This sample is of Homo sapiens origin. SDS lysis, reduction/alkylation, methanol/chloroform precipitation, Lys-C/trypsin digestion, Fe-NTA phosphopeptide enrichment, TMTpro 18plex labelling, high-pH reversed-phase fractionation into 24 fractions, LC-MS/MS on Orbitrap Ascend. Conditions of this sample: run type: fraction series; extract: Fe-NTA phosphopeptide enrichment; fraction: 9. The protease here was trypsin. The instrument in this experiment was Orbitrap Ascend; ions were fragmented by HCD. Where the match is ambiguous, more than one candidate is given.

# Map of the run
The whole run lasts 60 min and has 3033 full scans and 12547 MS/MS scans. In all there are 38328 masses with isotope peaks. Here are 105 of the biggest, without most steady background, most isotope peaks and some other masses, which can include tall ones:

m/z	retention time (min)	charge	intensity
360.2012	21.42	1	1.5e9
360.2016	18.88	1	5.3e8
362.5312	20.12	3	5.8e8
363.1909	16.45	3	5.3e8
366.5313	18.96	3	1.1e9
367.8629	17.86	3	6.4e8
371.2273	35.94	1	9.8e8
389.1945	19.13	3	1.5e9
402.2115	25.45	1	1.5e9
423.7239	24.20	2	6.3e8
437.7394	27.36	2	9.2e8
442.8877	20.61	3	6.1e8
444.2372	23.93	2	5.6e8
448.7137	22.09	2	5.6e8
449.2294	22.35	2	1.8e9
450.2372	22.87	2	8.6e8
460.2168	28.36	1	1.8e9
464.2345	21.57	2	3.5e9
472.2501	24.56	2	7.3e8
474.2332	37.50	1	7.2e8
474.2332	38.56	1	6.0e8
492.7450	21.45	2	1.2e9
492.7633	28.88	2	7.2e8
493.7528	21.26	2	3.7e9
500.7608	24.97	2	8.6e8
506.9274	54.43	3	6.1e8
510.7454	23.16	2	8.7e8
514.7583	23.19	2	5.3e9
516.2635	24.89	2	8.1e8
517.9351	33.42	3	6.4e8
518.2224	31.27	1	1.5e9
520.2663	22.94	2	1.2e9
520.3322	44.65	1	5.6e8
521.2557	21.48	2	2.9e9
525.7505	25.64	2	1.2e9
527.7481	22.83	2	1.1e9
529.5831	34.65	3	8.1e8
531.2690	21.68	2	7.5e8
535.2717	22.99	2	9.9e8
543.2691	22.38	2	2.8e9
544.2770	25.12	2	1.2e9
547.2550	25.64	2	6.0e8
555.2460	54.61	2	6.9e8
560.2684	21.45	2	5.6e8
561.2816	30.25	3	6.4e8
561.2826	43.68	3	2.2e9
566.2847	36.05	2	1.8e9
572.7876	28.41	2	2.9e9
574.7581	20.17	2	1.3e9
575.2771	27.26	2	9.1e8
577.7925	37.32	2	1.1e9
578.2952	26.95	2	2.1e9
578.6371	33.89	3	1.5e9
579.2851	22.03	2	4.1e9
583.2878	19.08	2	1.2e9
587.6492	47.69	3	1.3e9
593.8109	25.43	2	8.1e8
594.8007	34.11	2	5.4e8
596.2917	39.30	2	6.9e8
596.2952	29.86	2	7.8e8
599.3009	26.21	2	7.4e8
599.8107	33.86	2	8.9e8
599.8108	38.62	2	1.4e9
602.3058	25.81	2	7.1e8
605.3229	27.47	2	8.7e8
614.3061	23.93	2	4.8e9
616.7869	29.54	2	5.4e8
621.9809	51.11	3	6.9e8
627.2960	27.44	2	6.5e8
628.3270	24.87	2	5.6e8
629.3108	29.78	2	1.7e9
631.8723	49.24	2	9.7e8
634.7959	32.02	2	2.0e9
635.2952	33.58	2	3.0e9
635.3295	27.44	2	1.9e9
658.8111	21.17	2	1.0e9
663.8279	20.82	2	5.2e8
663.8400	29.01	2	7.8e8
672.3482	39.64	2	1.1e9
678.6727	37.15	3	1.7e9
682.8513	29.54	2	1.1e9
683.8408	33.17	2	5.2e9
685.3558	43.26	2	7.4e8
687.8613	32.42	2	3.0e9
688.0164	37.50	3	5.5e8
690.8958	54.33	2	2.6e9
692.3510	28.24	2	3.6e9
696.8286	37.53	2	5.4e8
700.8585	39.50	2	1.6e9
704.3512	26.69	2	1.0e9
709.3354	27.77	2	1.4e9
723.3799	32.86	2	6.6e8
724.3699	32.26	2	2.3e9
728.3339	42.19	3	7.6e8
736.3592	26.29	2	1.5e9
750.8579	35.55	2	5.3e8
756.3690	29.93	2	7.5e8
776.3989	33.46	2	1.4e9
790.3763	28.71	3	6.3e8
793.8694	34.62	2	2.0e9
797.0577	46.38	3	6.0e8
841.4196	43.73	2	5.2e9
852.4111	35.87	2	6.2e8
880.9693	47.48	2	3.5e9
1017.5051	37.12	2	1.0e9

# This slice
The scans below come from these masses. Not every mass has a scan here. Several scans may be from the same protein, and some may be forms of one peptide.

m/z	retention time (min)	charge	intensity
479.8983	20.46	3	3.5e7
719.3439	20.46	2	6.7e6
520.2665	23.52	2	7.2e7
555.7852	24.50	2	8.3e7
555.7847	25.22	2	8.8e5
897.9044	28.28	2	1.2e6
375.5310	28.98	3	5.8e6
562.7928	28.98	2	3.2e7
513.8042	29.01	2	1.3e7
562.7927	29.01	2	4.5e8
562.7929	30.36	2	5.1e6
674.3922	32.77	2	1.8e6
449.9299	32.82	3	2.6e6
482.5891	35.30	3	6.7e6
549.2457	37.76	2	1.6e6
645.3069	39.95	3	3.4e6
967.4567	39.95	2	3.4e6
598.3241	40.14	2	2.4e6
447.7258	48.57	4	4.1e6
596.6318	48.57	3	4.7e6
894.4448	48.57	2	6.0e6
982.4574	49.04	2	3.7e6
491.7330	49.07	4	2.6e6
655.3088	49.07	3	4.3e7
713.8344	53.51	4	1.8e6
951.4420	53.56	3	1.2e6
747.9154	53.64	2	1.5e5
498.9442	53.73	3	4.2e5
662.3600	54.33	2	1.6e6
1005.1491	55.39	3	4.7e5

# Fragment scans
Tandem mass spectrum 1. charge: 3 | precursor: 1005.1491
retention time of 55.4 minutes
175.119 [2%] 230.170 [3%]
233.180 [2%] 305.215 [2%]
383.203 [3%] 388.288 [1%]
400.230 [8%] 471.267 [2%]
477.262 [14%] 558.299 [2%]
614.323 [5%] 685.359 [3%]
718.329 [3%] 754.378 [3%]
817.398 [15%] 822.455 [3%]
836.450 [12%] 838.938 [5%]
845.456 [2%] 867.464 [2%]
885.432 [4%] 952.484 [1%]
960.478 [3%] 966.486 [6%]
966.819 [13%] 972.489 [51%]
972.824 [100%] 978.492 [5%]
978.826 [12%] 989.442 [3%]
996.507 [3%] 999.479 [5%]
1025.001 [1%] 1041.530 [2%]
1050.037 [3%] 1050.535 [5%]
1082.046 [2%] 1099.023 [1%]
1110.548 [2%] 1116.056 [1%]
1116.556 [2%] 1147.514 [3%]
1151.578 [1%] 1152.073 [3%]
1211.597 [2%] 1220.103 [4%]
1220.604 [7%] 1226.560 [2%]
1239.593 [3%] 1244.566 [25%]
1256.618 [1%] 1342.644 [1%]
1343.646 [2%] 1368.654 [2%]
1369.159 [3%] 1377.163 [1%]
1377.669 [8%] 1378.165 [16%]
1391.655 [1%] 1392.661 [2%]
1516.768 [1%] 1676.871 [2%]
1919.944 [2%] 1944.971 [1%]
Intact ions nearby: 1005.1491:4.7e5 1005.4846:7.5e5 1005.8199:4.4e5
Putative peptide: [TMTpro]-GDHAS[Phospho]LENEK[TMTpro]PGTGDVC[Carbamidomethyl]SAPAGR (99%)
Peak identities: y1 = 175.119; whole tag = 305.215; y4-NH3 = 383.203; y4 = 400.230; y5 = 471.267; b2 = 477.262; y6 = 558.299; b3 = 614.323; b4 = 685.359; y7 = 718.329; b5-H3PO4 = 754.378; y8 = 817.398; b10-H3PO4++ = 836.450; y14++ = 838.938; b6-H3PO4 = 867.464; b10++ = 885.432; y16++ = 960.478; p-H3PO4+++ = 972.489; p-H3PO4+++ M+1 = 972.824; y10 = 989.442; b7-H3PO4 = 996.507; p-NH3+++ = 999.479; y17++ = 1025.001; b15-H3PO4++ = 1050.037; b15-H3PO4++ M+1 = 1050.535; b15++ = 1099.023; b8-H3PO4 = 1110.548; y19-H3PO4++ = 1116.056; y19-H3PO4++ M+1 = 1116.556; y12 = 1147.514; y20-H3PO4++ = 1151.578; y20-H3PO4++ M+1 = 1152.073; y21-H3PO4++ = 1220.103; y21-H3PO4++ M+1 = 1220.604; y13-H2O = 1226.560; b9-H3PO4 = 1239.593; y13 = 1244.566; b21++ = 1391.655; y14 = 1676.871; y16 = 1919.944

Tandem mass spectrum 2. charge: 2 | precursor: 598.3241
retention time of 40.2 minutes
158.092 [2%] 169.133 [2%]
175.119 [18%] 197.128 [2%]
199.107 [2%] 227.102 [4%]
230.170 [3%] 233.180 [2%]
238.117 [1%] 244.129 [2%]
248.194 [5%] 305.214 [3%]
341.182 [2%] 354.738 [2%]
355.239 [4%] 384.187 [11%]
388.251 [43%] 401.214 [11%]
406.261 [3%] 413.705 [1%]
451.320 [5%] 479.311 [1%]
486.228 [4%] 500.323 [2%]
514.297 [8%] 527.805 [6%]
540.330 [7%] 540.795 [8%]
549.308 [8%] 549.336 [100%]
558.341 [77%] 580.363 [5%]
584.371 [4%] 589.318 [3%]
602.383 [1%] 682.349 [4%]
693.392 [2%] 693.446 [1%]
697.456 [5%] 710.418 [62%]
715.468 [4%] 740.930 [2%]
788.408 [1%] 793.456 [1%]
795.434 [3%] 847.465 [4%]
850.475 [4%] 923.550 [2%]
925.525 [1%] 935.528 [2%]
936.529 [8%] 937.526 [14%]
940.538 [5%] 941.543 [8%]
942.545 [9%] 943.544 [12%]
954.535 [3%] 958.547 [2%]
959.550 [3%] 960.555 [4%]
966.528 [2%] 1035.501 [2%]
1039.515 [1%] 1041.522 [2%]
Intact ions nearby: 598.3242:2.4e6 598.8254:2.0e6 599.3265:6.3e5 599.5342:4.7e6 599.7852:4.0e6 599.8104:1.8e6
Putative peptide: [TMTpro]-T[Phospho]PVLPER (98%)
Peak identities: y1-NH3 = 158.092; internal PV-CO = 169.133; y1 = 175.119; internal PV = 197.128; internal PE-CO = 199.107; internal PE = 227.102; whole tag = 305.214; y3-NH3 = 384.187; y3 = 401.214; b1 = 486.228; y4 = 514.297; p-H3PO4++ = 549.336; b3-H3PO4 = 584.371; p-H2O++ = 589.318; b3 = 682.349; y6-NH3 = 693.392; b4-H3PO4 = 697.456; y6 = 710.418; b4 = 795.434; b6-H3PO4 = 923.550

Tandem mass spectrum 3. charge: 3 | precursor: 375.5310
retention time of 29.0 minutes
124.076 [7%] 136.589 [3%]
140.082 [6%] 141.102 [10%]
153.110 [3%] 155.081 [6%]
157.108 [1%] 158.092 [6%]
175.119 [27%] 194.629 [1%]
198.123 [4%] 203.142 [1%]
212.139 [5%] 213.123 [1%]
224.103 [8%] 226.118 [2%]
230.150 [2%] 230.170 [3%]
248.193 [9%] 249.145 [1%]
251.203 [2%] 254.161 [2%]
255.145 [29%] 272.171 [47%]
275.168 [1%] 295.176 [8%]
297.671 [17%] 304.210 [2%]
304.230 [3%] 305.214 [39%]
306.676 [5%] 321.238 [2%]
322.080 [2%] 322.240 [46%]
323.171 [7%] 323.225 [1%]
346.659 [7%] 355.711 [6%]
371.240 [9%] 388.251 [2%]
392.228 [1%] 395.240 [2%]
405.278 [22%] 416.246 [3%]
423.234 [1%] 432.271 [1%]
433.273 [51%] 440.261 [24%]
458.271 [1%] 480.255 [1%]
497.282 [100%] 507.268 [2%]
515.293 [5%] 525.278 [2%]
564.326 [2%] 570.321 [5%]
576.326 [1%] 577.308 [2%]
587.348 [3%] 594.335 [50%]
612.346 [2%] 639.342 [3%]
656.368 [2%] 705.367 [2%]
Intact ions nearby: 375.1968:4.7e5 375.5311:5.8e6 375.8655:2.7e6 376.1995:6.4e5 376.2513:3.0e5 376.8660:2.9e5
Putative peptide: [TMTpro]-QPGS[Phospho]VPR (99%)
Peak identities: y2++ = 136.589; internal PG = 155.081; y1-H2O = 157.108; y1-NH3 = 158.092; y1 = 175.119; y5-H3PO4++ = 249.145; y2-H2O = 254.161; y2-NH3 = 255.145; y2 = 272.171; y6-H3PO4++ = 297.671; whole tag = 305.214; internal PGS[Phospho] = 322.080; y6++ = 346.659; y3 = 371.240; a1 = 405.278; b1 = 433.273; y4-H3PO4 = 440.261; y5-H3PO4 = 497.282; b3-NH3 = 570.321; b3 = 587.348; y6-H3PO4 = 594.335; b4-H3PO4 = 656.368

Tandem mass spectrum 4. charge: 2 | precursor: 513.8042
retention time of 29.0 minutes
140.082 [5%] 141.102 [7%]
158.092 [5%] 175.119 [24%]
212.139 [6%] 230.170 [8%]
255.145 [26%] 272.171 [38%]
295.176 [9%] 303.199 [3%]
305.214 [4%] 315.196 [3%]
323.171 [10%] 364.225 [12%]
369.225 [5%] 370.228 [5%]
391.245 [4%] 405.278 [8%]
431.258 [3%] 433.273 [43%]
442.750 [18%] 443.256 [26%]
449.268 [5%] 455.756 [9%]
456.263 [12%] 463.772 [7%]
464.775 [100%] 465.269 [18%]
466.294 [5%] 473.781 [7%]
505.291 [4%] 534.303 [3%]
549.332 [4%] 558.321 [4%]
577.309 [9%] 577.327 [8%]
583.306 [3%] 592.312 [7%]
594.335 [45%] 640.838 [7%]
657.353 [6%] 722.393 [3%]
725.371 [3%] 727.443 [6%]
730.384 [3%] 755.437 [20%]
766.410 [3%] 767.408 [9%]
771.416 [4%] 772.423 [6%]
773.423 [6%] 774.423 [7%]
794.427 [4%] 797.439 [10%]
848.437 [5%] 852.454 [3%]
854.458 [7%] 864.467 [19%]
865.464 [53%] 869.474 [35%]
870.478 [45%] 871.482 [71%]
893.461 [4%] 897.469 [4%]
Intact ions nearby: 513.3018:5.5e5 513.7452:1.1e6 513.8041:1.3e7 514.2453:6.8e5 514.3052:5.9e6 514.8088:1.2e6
Putative peptide: [TMTpro]-QPGS[Dehydrated]VPR (45%); or [TMTpro]-AGPPQPR (35%); or none of these (20%)
Different peptides fit this precursor.
Peak identities (best match): y1-NH3 = 158.092; y1 = 175.119; y2-NH3 = 255.145; y2 = 272.171; whole tag = 305.214; internal PGS[Dehydrated]V = 323.171; a1 = 405.278; b1 = 433.273; p-NH3++ = 505.291; y6-NH3 = 577.309; y6 = 594.335; a5 = 727.443; b5 = 755.437

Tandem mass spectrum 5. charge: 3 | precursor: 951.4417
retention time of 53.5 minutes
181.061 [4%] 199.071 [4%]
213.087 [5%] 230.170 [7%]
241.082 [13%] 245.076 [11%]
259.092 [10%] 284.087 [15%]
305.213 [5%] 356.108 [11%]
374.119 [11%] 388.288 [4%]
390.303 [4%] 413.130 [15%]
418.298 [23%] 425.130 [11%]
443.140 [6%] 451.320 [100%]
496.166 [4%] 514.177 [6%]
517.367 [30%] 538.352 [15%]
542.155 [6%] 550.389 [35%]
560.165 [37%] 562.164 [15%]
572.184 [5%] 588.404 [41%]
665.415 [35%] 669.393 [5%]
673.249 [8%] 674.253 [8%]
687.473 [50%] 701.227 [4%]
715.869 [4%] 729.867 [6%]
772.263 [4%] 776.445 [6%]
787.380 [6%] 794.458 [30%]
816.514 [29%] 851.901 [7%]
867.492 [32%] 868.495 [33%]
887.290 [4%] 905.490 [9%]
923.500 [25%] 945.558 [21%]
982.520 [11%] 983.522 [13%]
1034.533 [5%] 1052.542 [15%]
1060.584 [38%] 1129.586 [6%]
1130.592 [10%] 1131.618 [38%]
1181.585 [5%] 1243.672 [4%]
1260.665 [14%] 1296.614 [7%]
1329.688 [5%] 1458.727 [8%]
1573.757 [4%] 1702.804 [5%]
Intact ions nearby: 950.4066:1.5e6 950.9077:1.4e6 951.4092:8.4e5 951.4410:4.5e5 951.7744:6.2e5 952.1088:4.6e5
Putative peptide: [TMTpro]-LVAVEEDAES[Phospho]EDEEEEDVK[TMTpro] (99%)
Peak identities: internal EE-H2O = 241.082; internal ED = 245.076; internal EE = 259.092; whole tag = 305.213; internal EED-H2O = 356.108; internal EED = 374.119; a1 = 390.303; b1 = 418.298; y1 = 451.320; b2 = 517.367; y2 = 550.389; b3 = 588.404; y3 = 665.415; b4 = 687.473; y4-H2O = 776.445; y4 = 794.458; b5 = 816.514; y5-H2O = 905.490; y5 = 923.500; b6 = 945.558; y6-H2O = 1034.533; y6 = 1052.542; b7 = 1060.584; b8 = 1131.618; y7 = 1181.585; b9 = 1260.665; y8 = 1296.614; b10-H3PO4 = 1329.688; b11-H3PO4 = 1458.727; b12-H3PO4 = 1573.757; b13-H3PO4 = 1702.804

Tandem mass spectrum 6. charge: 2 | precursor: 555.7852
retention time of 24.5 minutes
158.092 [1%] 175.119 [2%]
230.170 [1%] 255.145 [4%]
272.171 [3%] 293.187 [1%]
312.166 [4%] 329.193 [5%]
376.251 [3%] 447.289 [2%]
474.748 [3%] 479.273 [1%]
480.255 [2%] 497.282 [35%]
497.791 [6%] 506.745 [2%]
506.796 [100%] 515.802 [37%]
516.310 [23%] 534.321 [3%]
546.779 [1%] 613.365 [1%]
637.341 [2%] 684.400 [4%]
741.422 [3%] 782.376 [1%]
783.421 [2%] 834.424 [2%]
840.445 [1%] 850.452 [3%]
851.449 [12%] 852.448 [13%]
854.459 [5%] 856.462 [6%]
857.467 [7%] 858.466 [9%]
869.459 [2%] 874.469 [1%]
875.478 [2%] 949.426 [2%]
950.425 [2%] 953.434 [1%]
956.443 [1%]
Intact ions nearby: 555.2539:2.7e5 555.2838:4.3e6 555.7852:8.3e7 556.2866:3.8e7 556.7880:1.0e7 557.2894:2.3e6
Putative peptide: [TMTpro]-AAS[Phospho]PAGPR (99%)
Peak identities: y1-NH3 = 158.092; y1 = 175.119; y2-NH3 = 255.145; y2 = 272.171; y3-NH3 = 312.166; y3 = 329.193; b1 = 376.251; b2 = 447.289; y5-NH3 = 480.255; y5 = 497.282; p-H3PO4++ = 506.796; b3-H3PO4 = 516.310; p-H2O++ = 546.779; b4-H3PO4 = 613.365; y7-H3PO4 = 637.341; b5-H3PO4 = 684.400; b6-H3PO4 = 741.422; b5 = 782.376

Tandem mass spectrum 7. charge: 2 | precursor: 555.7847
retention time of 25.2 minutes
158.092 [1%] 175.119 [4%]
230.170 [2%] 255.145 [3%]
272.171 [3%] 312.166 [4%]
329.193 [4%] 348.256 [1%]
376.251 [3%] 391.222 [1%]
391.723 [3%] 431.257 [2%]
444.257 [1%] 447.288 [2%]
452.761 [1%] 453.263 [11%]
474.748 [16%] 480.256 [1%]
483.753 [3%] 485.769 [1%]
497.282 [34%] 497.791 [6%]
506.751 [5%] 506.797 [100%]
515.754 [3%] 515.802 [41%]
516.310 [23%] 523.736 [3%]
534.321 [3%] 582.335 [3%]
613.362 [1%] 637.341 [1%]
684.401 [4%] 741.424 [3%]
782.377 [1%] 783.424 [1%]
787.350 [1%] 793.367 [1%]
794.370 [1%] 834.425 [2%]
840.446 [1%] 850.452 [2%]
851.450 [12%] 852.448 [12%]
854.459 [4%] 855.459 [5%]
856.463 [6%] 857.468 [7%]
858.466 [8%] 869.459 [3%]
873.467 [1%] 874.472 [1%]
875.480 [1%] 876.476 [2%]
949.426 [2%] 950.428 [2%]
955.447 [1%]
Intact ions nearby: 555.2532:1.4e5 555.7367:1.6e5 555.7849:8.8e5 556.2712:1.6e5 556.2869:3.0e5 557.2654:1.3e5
The same precursor as scan 6. Recurring here: scan 6's b1, b2, b5, y1, y2, y3 and y5.
Putative peptide: [TMTpro]-AAS[Phospho]PAGPR (99%)
Peak identities: y1-NH3 = 158.092; y1 = 175.119; y2-NH3 = 255.145; y2 = 272.171; y3-NH3 = 312.166; y3 = 329.193; a1 = 348.256; b1 = 376.251; b2 = 447.288; y5-NH3 = 480.256; y5 = 497.282; p-H3PO4++ = 506.797; b3-H3PO4 = 516.310; b4-H3PO4 = 613.362; y7-H3PO4 = 637.341; b5-H3PO4 = 684.401; b6-H3PO4 = 741.424; b5 = 782.377

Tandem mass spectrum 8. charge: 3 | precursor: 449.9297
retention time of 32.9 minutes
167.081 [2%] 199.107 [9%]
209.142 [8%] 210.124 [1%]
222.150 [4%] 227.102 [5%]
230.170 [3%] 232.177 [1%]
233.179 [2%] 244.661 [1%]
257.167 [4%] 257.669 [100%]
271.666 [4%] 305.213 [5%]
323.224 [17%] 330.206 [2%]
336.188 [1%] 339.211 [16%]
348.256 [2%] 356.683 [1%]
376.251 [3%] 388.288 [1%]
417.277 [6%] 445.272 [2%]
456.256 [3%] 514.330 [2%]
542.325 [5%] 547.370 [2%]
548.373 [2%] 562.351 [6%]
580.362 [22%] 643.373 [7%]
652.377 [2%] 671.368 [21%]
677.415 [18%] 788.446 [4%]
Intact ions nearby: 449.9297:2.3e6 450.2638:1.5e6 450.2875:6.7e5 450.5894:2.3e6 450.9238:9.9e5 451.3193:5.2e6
Putative peptide: [TMTpro]-AS[Dehydrated]PEPEK[TMTpro] (90%)
Peak identities: whole tag = 305.213; y3-H2O++ = 330.206; y3++ = 339.211; a1 = 348.256; b1 = 376.251; a2 = 417.277; b2 = 445.272; a3 = 514.330; b3 = 542.325; y2-H2O = 562.351; y2 = 580.362; a4 = 643.373; b4 = 671.368; y3 = 677.415; y4-H2O = 788.446

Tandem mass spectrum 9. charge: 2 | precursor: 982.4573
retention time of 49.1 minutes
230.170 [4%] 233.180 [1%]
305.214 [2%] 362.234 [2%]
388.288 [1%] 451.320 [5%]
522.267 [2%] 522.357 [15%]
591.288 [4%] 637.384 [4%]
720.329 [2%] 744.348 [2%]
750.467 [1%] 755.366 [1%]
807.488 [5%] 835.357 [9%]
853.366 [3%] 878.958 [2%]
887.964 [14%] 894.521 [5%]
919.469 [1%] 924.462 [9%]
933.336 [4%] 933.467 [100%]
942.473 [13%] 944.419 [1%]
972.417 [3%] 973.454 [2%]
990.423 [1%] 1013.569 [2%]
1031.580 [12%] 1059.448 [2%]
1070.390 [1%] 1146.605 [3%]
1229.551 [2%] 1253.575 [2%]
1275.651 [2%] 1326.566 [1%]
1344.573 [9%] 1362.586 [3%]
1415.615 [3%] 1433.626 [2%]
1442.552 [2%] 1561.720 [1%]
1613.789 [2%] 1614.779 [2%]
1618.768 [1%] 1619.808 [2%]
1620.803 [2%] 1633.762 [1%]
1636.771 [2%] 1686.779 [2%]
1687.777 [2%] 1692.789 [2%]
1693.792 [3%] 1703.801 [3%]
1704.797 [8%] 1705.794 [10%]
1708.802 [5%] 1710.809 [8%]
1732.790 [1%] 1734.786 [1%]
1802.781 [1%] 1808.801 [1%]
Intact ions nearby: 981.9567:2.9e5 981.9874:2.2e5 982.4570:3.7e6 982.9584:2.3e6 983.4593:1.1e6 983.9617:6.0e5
Putative peptide: [TMTpro]-GC[Carbamidomethyl]S[Phospho]EDHSGLDAK[TMTpro] (99%)
Peak identities: whole tag = 305.214; b1 = 362.234; y1 = 451.320; b2 = 522.267; y2 = 522.357; b3-H3PO4 = 591.288; y3 = 637.384; b4-H3PO4 = 720.329; y4 = 750.467; y5 = 807.488; b5-H3PO4 = 835.357; y6 = 894.521; b5 = 933.336; p-H3PO4++ = 933.467; b6-H3PO4 = 972.417; p-H2O++ = 973.454; y7-H2O = 1013.569; y7 = 1031.580; b7-H3PO4 = 1059.448; b6 = 1070.390; y8 = 1146.605; b9-H3PO4 = 1229.551; y9 = 1275.651; b10-H3PO4 = 1344.573; b11-H3PO4 = 1415.615; b10 = 1442.552

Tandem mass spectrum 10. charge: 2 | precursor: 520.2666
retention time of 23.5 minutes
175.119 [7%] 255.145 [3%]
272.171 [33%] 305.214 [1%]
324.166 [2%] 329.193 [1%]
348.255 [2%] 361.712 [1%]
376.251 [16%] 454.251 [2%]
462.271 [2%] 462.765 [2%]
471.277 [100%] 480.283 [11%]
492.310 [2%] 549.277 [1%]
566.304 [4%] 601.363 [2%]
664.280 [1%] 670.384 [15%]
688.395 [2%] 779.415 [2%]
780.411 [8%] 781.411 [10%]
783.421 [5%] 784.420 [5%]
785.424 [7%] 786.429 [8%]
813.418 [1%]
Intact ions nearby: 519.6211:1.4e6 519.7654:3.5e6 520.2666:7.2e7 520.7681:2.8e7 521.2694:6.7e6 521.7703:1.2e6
Relative to scan 7, this peptide measures about 71.04 Da lighter. Recurring here: that scan's b1, y1, y2 and y3.
Putative peptide: [TMTpro]-AS[Phospho]PAGPR (60%); or none of these (40%)
Peak identities: y1 = 175.119; y2-NH3 = 255.145; y2 = 272.171; whole tag = 305.214; y3 = 329.193; a1 = 348.255; b1 = 376.251; p-H3PO4++ = 471.277; y6-H3PO4 = 566.304; y6 = 664.280; b5-H3PO4 = 670.384

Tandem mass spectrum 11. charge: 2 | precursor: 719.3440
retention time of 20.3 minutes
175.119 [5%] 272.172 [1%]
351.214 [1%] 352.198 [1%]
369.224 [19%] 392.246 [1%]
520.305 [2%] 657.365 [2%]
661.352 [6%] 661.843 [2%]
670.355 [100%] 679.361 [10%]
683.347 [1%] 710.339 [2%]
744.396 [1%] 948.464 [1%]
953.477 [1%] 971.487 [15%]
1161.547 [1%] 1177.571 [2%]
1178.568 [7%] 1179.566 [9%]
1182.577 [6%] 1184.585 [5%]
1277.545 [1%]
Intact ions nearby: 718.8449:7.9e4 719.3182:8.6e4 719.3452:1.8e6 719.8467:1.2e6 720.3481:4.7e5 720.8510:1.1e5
Putative peptide: [TMTpro]-SGAHSSAS[Phospho]PPR (90%); or [TMTpro]-SGAHSS[Phospho]ASPPR (10%)
The peaks do not settle the modification site.
Peak identities (best match): y1 = 175.119; y2 = 272.172; y3-H2O = 351.214; y3-NH3 = 352.198; y3 = 369.224; b1 = 392.246; b3 = 520.305; b4 = 657.365; p-H3PO4++ = 670.355; y7-H3PO4 = 683.347; p-H2O++ = 710.339; b5 = 744.396; y10-H3PO4 = 948.464; b8-H3PO4 = 971.487

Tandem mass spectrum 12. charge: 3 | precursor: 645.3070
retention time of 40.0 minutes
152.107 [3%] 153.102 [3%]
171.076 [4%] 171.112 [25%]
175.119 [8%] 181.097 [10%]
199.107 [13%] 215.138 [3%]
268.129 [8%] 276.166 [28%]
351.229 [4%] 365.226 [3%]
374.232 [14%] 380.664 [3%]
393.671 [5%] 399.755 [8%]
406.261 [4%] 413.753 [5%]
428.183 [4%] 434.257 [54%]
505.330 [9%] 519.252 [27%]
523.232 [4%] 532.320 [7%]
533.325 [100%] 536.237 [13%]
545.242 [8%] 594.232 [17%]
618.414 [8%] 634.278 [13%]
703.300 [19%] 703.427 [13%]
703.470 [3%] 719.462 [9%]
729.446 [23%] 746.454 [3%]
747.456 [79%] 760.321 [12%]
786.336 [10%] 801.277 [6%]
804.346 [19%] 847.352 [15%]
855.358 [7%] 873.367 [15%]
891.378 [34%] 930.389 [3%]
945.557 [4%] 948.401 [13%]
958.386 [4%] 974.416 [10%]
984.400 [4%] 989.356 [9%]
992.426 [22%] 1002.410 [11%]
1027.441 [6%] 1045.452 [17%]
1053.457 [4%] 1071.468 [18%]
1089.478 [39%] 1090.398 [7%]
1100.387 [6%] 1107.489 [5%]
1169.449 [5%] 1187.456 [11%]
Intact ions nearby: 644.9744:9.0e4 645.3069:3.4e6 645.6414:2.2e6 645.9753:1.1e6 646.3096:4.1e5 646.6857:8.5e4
Putative peptide: [TMTpro]-EVLTPTSTS[Phospho]DNETR (99%)
Peak identities: internal TP-CO = 171.112; y1 = 175.119; internal TP-H2O = 181.097; internal TP = 199.107; internal LT = 215.138; y2 = 276.166; a1 = 406.261; b1 = 434.257; a2 = 505.330; y4 = 519.252; b2 = 533.325; y10-H3PO4++ = 545.242; y10++ = 594.232; a3 = 618.414; y5 = 634.278; y6-H3PO4 = 703.300; a4 = 719.462; b4-H2O = 729.446; b4 = 747.456; y6 = 801.277; y7-H3PO4 = 804.346; y8-H3PO4 = 891.378; b6 = 945.557; y8 = 989.356; y9-H3PO4 = 992.426; y10-H3PO4 = 1089.478; y9 = 1090.398; y10-H2O = 1169.449; y10 = 1187.456

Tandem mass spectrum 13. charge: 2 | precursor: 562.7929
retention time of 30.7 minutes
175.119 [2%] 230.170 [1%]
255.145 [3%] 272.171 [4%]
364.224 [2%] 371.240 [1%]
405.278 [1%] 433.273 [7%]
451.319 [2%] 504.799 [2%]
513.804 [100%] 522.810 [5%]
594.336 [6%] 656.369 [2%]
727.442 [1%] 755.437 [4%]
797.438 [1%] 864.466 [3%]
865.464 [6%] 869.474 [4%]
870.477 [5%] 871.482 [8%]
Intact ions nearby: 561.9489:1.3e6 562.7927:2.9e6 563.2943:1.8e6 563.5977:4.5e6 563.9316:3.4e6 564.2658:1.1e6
The same neutral mass as scan 3, in a different charge state, but 2 min later. Shared peaks include that scan's b1, y1, y2 and y3.
Putative peptide: [TMTpro]-QPGS[Phospho]VPR (99%)
Peak identities: y1 = 175.119; y2-NH3 = 255.145; y2 = 272.171; y3 = 371.240; a1 = 405.278; b1 = 433.273; p-H3PO4++ = 513.804; y6-H3PO4 = 594.336; b4-H3PO4 = 656.369; b5-H3PO4 = 755.437

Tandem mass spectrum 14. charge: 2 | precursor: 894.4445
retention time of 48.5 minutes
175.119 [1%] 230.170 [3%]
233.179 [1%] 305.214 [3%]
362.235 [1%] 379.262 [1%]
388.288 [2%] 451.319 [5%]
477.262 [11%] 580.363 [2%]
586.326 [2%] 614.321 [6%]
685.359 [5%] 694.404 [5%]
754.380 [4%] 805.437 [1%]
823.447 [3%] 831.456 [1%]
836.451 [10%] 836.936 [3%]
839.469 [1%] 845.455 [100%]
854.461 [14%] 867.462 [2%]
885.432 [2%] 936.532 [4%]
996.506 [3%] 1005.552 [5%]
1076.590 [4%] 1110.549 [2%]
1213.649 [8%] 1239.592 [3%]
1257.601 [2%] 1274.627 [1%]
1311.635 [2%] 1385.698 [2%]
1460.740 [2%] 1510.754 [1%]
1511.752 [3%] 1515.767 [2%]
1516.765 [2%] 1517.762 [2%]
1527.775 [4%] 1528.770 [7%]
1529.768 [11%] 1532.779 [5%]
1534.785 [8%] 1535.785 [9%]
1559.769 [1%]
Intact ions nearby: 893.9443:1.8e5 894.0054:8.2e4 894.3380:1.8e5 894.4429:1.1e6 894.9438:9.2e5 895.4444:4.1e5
Compared with scan 1, the neutral mass is about 1225.55 Da lighter. The peaks in common include that scan's b2, b3 and b4. Shifted by that mass: that scan's y14 to 451.319 (y1 here), y16 to 694.404 (y3 here).
Putative peptide: [TMTpro]-GDHAS[Phospho]LENEK[TMTpro] (99%)
Peak identities: whole tag = 305.214; b1 = 362.235; y1 = 451.319; b2 = 477.262; y2 = 580.363; a3 = 586.326; b3 = 614.321; b4 = 685.359; y3 = 694.404; b5-H3PO4 = 754.380; y4-H2O = 805.437; y4 = 823.447; p-H3PO4++ = 845.455; b6-H3PO4 = 867.462; p-H2O++ = 885.432; y5 = 936.532; b7-H3PO4 = 996.506; y6-H3PO4 = 1005.552; y7-H3PO4 = 1076.590; b8-H3PO4 = 1110.549; y8-H3PO4 = 1213.649; b9-H3PO4 = 1239.592; y8 = 1311.635

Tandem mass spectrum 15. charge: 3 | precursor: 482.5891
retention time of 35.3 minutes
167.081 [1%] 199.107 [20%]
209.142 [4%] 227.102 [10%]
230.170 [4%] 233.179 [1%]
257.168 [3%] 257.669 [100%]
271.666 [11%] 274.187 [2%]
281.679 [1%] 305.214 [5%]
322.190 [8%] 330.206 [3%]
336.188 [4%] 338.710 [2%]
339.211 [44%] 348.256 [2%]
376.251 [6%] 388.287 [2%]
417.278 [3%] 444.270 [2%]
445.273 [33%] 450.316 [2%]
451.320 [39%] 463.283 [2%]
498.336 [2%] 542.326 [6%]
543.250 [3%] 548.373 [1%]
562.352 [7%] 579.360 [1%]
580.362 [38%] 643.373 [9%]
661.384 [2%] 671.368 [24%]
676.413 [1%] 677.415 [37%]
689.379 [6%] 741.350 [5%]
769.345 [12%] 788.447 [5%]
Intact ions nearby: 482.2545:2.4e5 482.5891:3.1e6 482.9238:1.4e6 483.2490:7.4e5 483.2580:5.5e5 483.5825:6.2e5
Compared with scan 8, this peptide measures about 97.98 Da heavier. The peaks in common include scan 8's b1, y2, y3 and y3++. Shifted by that mass: that scan's b2 to 543.250, b4 to 769.345.
Putative peptide: [TMTpro]-AS[Phospho]PEPEK[TMTpro] (99%)
Peak identities: internal PE-CO = 199.107; internal PE = 227.102; y2-H2O++ = 281.679; whole tag = 305.214; y3-H2O++ = 330.206; y3++ = 339.211; a1 = 348.256; b1 = 376.251; b2-H3PO4 = 445.273; y1 = 451.320; b3-H3PO4 = 542.326; b2 = 543.250; y2-H2O = 562.352; y2 = 580.362; b4-H3PO4 = 671.368; y3 = 677.415; a4 = 741.350; b4 = 769.345; y4-H2O = 788.447

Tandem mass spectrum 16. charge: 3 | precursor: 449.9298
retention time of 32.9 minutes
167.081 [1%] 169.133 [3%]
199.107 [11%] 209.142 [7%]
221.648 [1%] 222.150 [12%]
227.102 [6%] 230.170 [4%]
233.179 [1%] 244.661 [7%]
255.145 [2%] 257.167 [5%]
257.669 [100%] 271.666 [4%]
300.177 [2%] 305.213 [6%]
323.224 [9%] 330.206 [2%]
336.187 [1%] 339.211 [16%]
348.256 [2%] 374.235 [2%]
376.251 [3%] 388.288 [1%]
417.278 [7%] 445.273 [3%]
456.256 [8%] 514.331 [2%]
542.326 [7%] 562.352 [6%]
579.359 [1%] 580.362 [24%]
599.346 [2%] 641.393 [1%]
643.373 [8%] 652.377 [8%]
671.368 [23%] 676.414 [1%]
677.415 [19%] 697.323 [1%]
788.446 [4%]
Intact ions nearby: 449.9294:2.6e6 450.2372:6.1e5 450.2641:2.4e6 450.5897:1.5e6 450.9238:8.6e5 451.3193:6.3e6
Same precursor as scan 8 and at about the same time. Recurring here: that scan's b1, b2, b3, b4, y2, y3 and y3++.
Putative peptide: [TMTpro]-AS[Dehydrated]PEPEK[TMTpro] (90%)
Peak identities: whole tag = 305.213; y3-H2O++ = 330.206; y3++ = 339.211; a1 = 348.256; b1 = 376.251; a2 = 417.278; b2 = 445.273; a3 = 514.331; b3 = 542.326; y2-H2O = 562.352; y2 = 580.362; a4 = 643.373; b4 = 671.368; y3 = 677.415; y4-H2O = 788.446

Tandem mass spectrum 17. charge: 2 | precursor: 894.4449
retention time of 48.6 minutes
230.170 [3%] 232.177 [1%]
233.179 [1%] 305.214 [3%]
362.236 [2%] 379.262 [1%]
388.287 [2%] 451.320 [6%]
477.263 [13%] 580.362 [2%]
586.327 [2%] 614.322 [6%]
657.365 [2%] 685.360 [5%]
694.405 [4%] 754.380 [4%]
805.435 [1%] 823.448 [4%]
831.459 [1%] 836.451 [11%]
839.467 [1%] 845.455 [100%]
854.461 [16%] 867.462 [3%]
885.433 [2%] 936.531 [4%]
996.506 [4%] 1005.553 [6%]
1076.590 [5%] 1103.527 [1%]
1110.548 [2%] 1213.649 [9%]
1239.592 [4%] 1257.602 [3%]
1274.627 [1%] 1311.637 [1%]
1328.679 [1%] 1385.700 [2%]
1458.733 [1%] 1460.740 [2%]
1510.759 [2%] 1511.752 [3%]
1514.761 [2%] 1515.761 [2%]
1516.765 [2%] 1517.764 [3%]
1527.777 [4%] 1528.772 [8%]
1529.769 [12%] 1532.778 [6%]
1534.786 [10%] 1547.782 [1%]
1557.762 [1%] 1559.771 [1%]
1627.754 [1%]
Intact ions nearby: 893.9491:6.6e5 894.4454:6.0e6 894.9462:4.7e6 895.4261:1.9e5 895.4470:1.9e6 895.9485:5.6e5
The same precursor as scan 14 and at about the same time. Shared peaks include scan 14's b3, b4, y1, y2, y3, y4, y5 and y8.
Putative peptide: [TMTpro]-GDHAS[Phospho]LENEK[TMTpro] (99%)
Peak identities: whole tag = 305.214; b1 = 362.236; y1 = 451.320; b2 = 477.263; y2 = 580.362; a3 = 586.327; b3 = 614.322; a4 = 657.365; b4 = 685.360; y3 = 694.405; b5-H3PO4 = 754.380; y4-H2O = 805.435; y4 = 823.448; p-H3PO4++ = 845.455; b6-H3PO4 = 867.462; p-H2O++ = 885.433; y5 = 936.531; b7-H3PO4 = 996.506; y6-H3PO4 = 1005.553; y7-H3PO4 = 1076.590; y6 = 1103.527; b8-H3PO4 = 1110.548; y8-H3PO4 = 1213.649; b9-H3PO4 = 1239.592; y8 = 1311.637; y9-H3PO4 = 1328.679

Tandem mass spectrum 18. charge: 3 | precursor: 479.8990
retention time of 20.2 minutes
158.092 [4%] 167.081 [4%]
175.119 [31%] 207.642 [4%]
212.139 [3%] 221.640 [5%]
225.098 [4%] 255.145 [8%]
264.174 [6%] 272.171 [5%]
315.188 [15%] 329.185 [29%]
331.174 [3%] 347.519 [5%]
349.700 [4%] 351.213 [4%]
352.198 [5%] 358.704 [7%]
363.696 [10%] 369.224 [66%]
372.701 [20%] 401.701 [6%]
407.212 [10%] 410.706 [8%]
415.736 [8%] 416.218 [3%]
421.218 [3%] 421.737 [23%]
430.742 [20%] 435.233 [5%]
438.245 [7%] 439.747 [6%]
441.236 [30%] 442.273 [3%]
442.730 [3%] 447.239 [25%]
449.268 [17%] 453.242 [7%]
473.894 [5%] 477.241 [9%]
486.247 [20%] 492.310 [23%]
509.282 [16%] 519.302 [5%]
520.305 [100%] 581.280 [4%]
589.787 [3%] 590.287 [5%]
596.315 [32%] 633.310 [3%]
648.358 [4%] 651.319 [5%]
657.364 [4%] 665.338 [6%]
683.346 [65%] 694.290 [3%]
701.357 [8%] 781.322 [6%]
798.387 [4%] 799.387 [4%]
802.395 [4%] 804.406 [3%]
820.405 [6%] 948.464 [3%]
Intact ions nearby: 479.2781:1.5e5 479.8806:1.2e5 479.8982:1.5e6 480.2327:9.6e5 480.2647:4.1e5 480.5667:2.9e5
The same neutral mass as scan 11, in a different charge state and at about the same time. The peaks in common include that scan's b3, b4, y1, y2 and y3.
Putative peptide: [TMTpro]-SGAHSSAS[Phospho]PPR (80%); or [TMTpro]-SGAHSS[Phospho]ASPPR (15%)
The peaks do not settle the modification site.
Peak identities (best match): y1-NH3 = 158.092; y1 = 175.119; internal HS = 225.098; y2-NH3 = 255.145; y2 = 272.171; b4++ = 329.185; y3-H2O = 351.213; y3-NH3 = 352.198; b5-H2O++ = 363.696; y3 = 369.224; b5++ = 372.701; b6-H2O++ = 407.212; y8-H3PO4++ = 410.706; b6++ = 416.218; y4-H3PO4 = 438.245; b7-H2O++ = 442.730; p-H3PO4+++ = 447.239; b2 = 449.268; p-H2O+++ = 473.894; b8-H3PO4++ = 486.247; a3 = 492.310; y5-H3PO4 = 509.282; b3 = 520.305; y6-H3PO4 = 596.315; b4 = 657.364; y7-H3PO4 = 683.346; y6 = 694.290; y7 = 781.322; y8-H3PO4 = 820.405; y10-H3PO4 = 948.464

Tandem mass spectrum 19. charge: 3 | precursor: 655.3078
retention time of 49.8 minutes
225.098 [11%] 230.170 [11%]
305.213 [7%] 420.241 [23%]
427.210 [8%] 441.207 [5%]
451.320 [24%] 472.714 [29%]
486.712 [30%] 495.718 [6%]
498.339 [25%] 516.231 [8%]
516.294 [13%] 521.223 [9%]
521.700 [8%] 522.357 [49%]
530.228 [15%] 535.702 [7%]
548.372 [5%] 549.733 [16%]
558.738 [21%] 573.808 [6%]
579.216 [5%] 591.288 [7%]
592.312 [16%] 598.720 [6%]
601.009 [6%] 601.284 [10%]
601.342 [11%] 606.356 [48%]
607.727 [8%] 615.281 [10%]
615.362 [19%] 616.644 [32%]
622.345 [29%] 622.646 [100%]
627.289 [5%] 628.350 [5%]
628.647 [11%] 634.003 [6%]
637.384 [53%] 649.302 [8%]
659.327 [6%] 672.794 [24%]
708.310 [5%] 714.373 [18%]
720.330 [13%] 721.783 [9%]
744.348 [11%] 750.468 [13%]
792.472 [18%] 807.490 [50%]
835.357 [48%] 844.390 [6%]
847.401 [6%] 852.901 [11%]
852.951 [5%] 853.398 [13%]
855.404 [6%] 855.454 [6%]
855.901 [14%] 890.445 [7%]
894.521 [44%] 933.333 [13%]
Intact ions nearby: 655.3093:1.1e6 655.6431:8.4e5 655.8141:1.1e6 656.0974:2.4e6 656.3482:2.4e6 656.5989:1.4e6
Same neutral mass as scan 9, in a different charge state. The peaks in common include scan 9's b5, y1, y2, y3, y4, y5 and y6.
Putative peptide: [TMTpro]-GC[Carbamidomethyl]S[Phospho]EDHSGLDAK[TMTpro] (99%)
Peak identities: internal HS = 225.098; whole tag = 305.213; y1 = 451.320; b6-H3PO4++ = 486.712; y7++ = 516.294; y2 = 522.357; b7-H3PO4++ = 530.228; b6++ = 535.702; b8-H3PO4++ = 558.738; y8++ = 573.808; b7++ = 579.216; b3-H3PO4 = 591.288; b8-H2O++ = 598.720; b8++ = 607.727; b9-H3PO4++ = 615.281; p-H3PO4+++ = 622.646; y3 = 637.384; p-H2O+++ = 649.302; b10-H3PO4++ = 672.794; b11-H3PO4++ = 708.310; b4-H3PO4 = 720.330; b10++ = 721.783; y4 = 750.468; y5 = 807.490; b5-H3PO4 = 835.357; y6 = 894.521; b5 = 933.333

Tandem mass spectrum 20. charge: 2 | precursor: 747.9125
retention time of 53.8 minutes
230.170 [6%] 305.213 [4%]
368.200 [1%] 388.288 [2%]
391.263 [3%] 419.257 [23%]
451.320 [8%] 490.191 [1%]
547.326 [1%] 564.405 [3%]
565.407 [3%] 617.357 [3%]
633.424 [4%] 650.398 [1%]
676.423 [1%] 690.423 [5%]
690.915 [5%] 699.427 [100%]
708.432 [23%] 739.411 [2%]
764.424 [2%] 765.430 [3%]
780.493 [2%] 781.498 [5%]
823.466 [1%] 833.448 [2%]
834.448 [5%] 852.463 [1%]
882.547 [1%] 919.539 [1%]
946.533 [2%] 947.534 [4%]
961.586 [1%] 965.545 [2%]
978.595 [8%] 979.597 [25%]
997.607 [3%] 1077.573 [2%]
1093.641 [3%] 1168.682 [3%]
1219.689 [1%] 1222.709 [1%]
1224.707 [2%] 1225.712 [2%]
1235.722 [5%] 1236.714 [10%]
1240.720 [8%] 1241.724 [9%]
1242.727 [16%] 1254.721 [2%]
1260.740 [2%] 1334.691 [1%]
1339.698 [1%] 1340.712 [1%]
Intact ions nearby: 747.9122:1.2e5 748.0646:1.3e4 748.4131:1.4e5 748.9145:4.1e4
Putative peptide: [TMTpro]-NPTFS[Phospho]LK[TMTpro] (99%)
Peak identities: whole tag = 305.213; a1 = 391.263; b1 = 419.257; y1 = 451.320; y2 = 564.405; b3 = 617.357; y3-H3PO4 = 633.424; b4 = 764.424; y4-H3PO4 = 780.493; b5-H3PO4 = 833.448; b6-H3PO4 = 946.533; y6-H3PO4 = 978.595

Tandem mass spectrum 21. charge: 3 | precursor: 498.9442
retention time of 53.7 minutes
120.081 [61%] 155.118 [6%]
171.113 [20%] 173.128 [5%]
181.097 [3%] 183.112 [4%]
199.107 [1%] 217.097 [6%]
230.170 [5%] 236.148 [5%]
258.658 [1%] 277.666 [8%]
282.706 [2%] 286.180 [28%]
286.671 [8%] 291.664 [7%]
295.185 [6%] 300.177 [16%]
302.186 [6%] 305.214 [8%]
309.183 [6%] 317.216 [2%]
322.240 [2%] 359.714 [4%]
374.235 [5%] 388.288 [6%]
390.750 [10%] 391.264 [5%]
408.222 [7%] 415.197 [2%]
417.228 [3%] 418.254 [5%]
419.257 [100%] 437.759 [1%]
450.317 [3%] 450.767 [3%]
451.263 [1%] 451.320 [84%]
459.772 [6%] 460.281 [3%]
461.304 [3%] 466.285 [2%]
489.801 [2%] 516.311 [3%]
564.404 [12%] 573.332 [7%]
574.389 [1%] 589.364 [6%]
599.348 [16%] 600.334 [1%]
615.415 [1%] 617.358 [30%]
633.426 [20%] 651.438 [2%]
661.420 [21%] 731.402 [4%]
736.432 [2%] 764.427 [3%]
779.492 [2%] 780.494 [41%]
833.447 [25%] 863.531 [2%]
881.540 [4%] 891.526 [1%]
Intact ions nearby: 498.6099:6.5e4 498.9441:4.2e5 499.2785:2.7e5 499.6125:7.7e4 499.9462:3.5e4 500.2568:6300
The same neutral mass as scan 20, in a different charge state and at about the same time. Recurring here: that scan's b1, b3, b4, y1 and y2.
Putative peptide: [TMTpro]-NPTFS[Phospho]LK[TMTpro] (99%)
Peak identities: F immonium = 120.081; internal PT-CO = 171.113; internal PT-H2O = 181.097; internal PT = 199.107; y2++ = 282.706; whole tag = 305.214; y3-H3PO4++ = 317.216; y4-H3PO4++ = 390.750; a1 = 391.264; b1 = 419.257; y1 = 451.320; p-H3PO4+++ = 466.285; y6-H3PO4++ = 489.801; b2 = 516.311; y2 = 564.404; a3 = 589.364; b3-H2O = 599.348; b3-NH3 = 600.334; b3 = 617.358; y3-H3PO4 = 633.426; y3 = 731.402; a4 = 736.432; b4 = 764.427; y4-H3PO4 = 780.494; b5-H3PO4 = 833.447; y5-H3PO4 = 881.540

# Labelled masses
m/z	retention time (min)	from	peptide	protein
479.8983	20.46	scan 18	[TMTpro]-SGAHSSAS[Phospho]PPR (site uncertain)	NELFE
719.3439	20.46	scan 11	[TMTpro]-SGAHSSAS[Phospho]PPR (site uncertain)	NELFE
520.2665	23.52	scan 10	[TMTpro]-AS[Phospho]PAGPR (uncertain)	CRACDL (or a close relative), if the peptide is right
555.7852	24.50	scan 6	[TMTpro]-AAS[Phospho]PAGPR	CRACDL
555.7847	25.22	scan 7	[TMTpro]-AAS[Phospho]PAGPR	CRACDL
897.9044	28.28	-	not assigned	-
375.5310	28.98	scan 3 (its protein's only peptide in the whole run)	[TMTpro]-QPGS[Phospho]VPR	ADAM9 (rests on one peptide)
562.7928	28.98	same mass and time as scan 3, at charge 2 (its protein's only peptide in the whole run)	[TMTpro]-QPGS[Phospho]VPR	ADAM9 (rests on one peptide)
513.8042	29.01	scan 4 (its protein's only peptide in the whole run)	[TMTpro]-QPGS[Dehydrated]VPR (only a guess)	ADAM9, if the peptide is right (rests on one peptide)
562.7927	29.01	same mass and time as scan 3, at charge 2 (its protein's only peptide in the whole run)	[TMTpro]-QPGS[Phospho]VPR	ADAM9 (rests on one peptide)
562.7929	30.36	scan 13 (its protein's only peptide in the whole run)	[TMTpro]-QPGS[Phospho]VPR	ADAM9 (rests on one peptide)
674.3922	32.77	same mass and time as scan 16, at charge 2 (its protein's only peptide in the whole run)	[TMTpro]-AS[Dehydrated]PEPEK[TMTpro]	ZMYND8 (rests on one peptide)
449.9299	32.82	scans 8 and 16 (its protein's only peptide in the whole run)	[TMTpro]-AS[Dehydrated]PEPEK[TMTpro]	ZMYND8 (rests on one peptide)
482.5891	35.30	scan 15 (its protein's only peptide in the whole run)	[TMTpro]-AS[Phospho]PEPEK[TMTpro]	ZMYND8 (rests on one peptide)
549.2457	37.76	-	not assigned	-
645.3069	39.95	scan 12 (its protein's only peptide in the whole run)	[TMTpro]-EVLTPTSTS[Phospho]DNETR	USP34 (rests on one peptide)
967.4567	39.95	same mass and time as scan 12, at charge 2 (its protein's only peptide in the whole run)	[TMTpro]-EVLTPTSTS[Phospho]DNETR	USP34 (rests on one peptide)
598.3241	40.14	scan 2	[TMTpro]-T[Phospho]PVLPER	GPR158
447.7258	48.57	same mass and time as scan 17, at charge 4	[TMTpro]-GDHAS[Phospho]LENEK[TMTpro]	RFTN1
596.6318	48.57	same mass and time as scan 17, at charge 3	[TMTpro]-GDHAS[Phospho]LENEK[TMTpro]	RFTN1
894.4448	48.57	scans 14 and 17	[TMTpro]-GDHAS[Phospho]LENEK[TMTpro]	RFTN1
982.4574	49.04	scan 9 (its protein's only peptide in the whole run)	[TMTpro]-GC[Carbamidomethyl]S[Phospho]EDHSGLDAK[TMTpro]	PRRC2B (rests on one peptide)
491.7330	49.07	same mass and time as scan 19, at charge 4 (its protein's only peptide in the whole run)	[TMTpro]-GC[Carbamidomethyl]S[Phospho]EDHSGLDAK[TMTpro]	PRRC2B (rests on one peptide)
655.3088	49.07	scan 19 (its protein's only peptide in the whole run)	[TMTpro]-GC[Carbamidomethyl]S[Phospho]EDHSGLDAK[TMTpro]	PRRC2B (rests on one peptide)
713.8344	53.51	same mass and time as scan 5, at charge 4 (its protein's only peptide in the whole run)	[TMTpro]-LVAVEEDAES[Phospho]EDEEEEDVK[TMTpro]	NPM1 (rests on one peptide)
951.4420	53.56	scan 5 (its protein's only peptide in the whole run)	[TMTpro]-LVAVEEDAES[Phospho]EDEEEEDVK[TMTpro]	NPM1 (rests on one peptide)
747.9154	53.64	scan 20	[TMTpro]-NPTFS[Phospho]LK[TMTpro]	GPR158
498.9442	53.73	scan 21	[TMTpro]-NPTFS[Phospho]LK[TMTpro]	GPR158
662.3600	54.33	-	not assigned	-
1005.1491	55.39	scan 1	[TMTpro]-GDHAS[Phospho]LENEK[TMTpro]PGTGDVC[Carbamidomethyl]SAPAGR	RFTN1

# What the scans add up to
- Scans 1, 14 and 17: 2 peptides of Raftlin (RFTN1, Q14699). These scans cover residues 195-217 of its 578 residues.
- Scans 2, 20 and 21: 2 peptides of Metabotropic glycine receptor (GPR158, Q5T848). These scans cover residues 1039-1045 and 1092-1098 of its 1215 residues.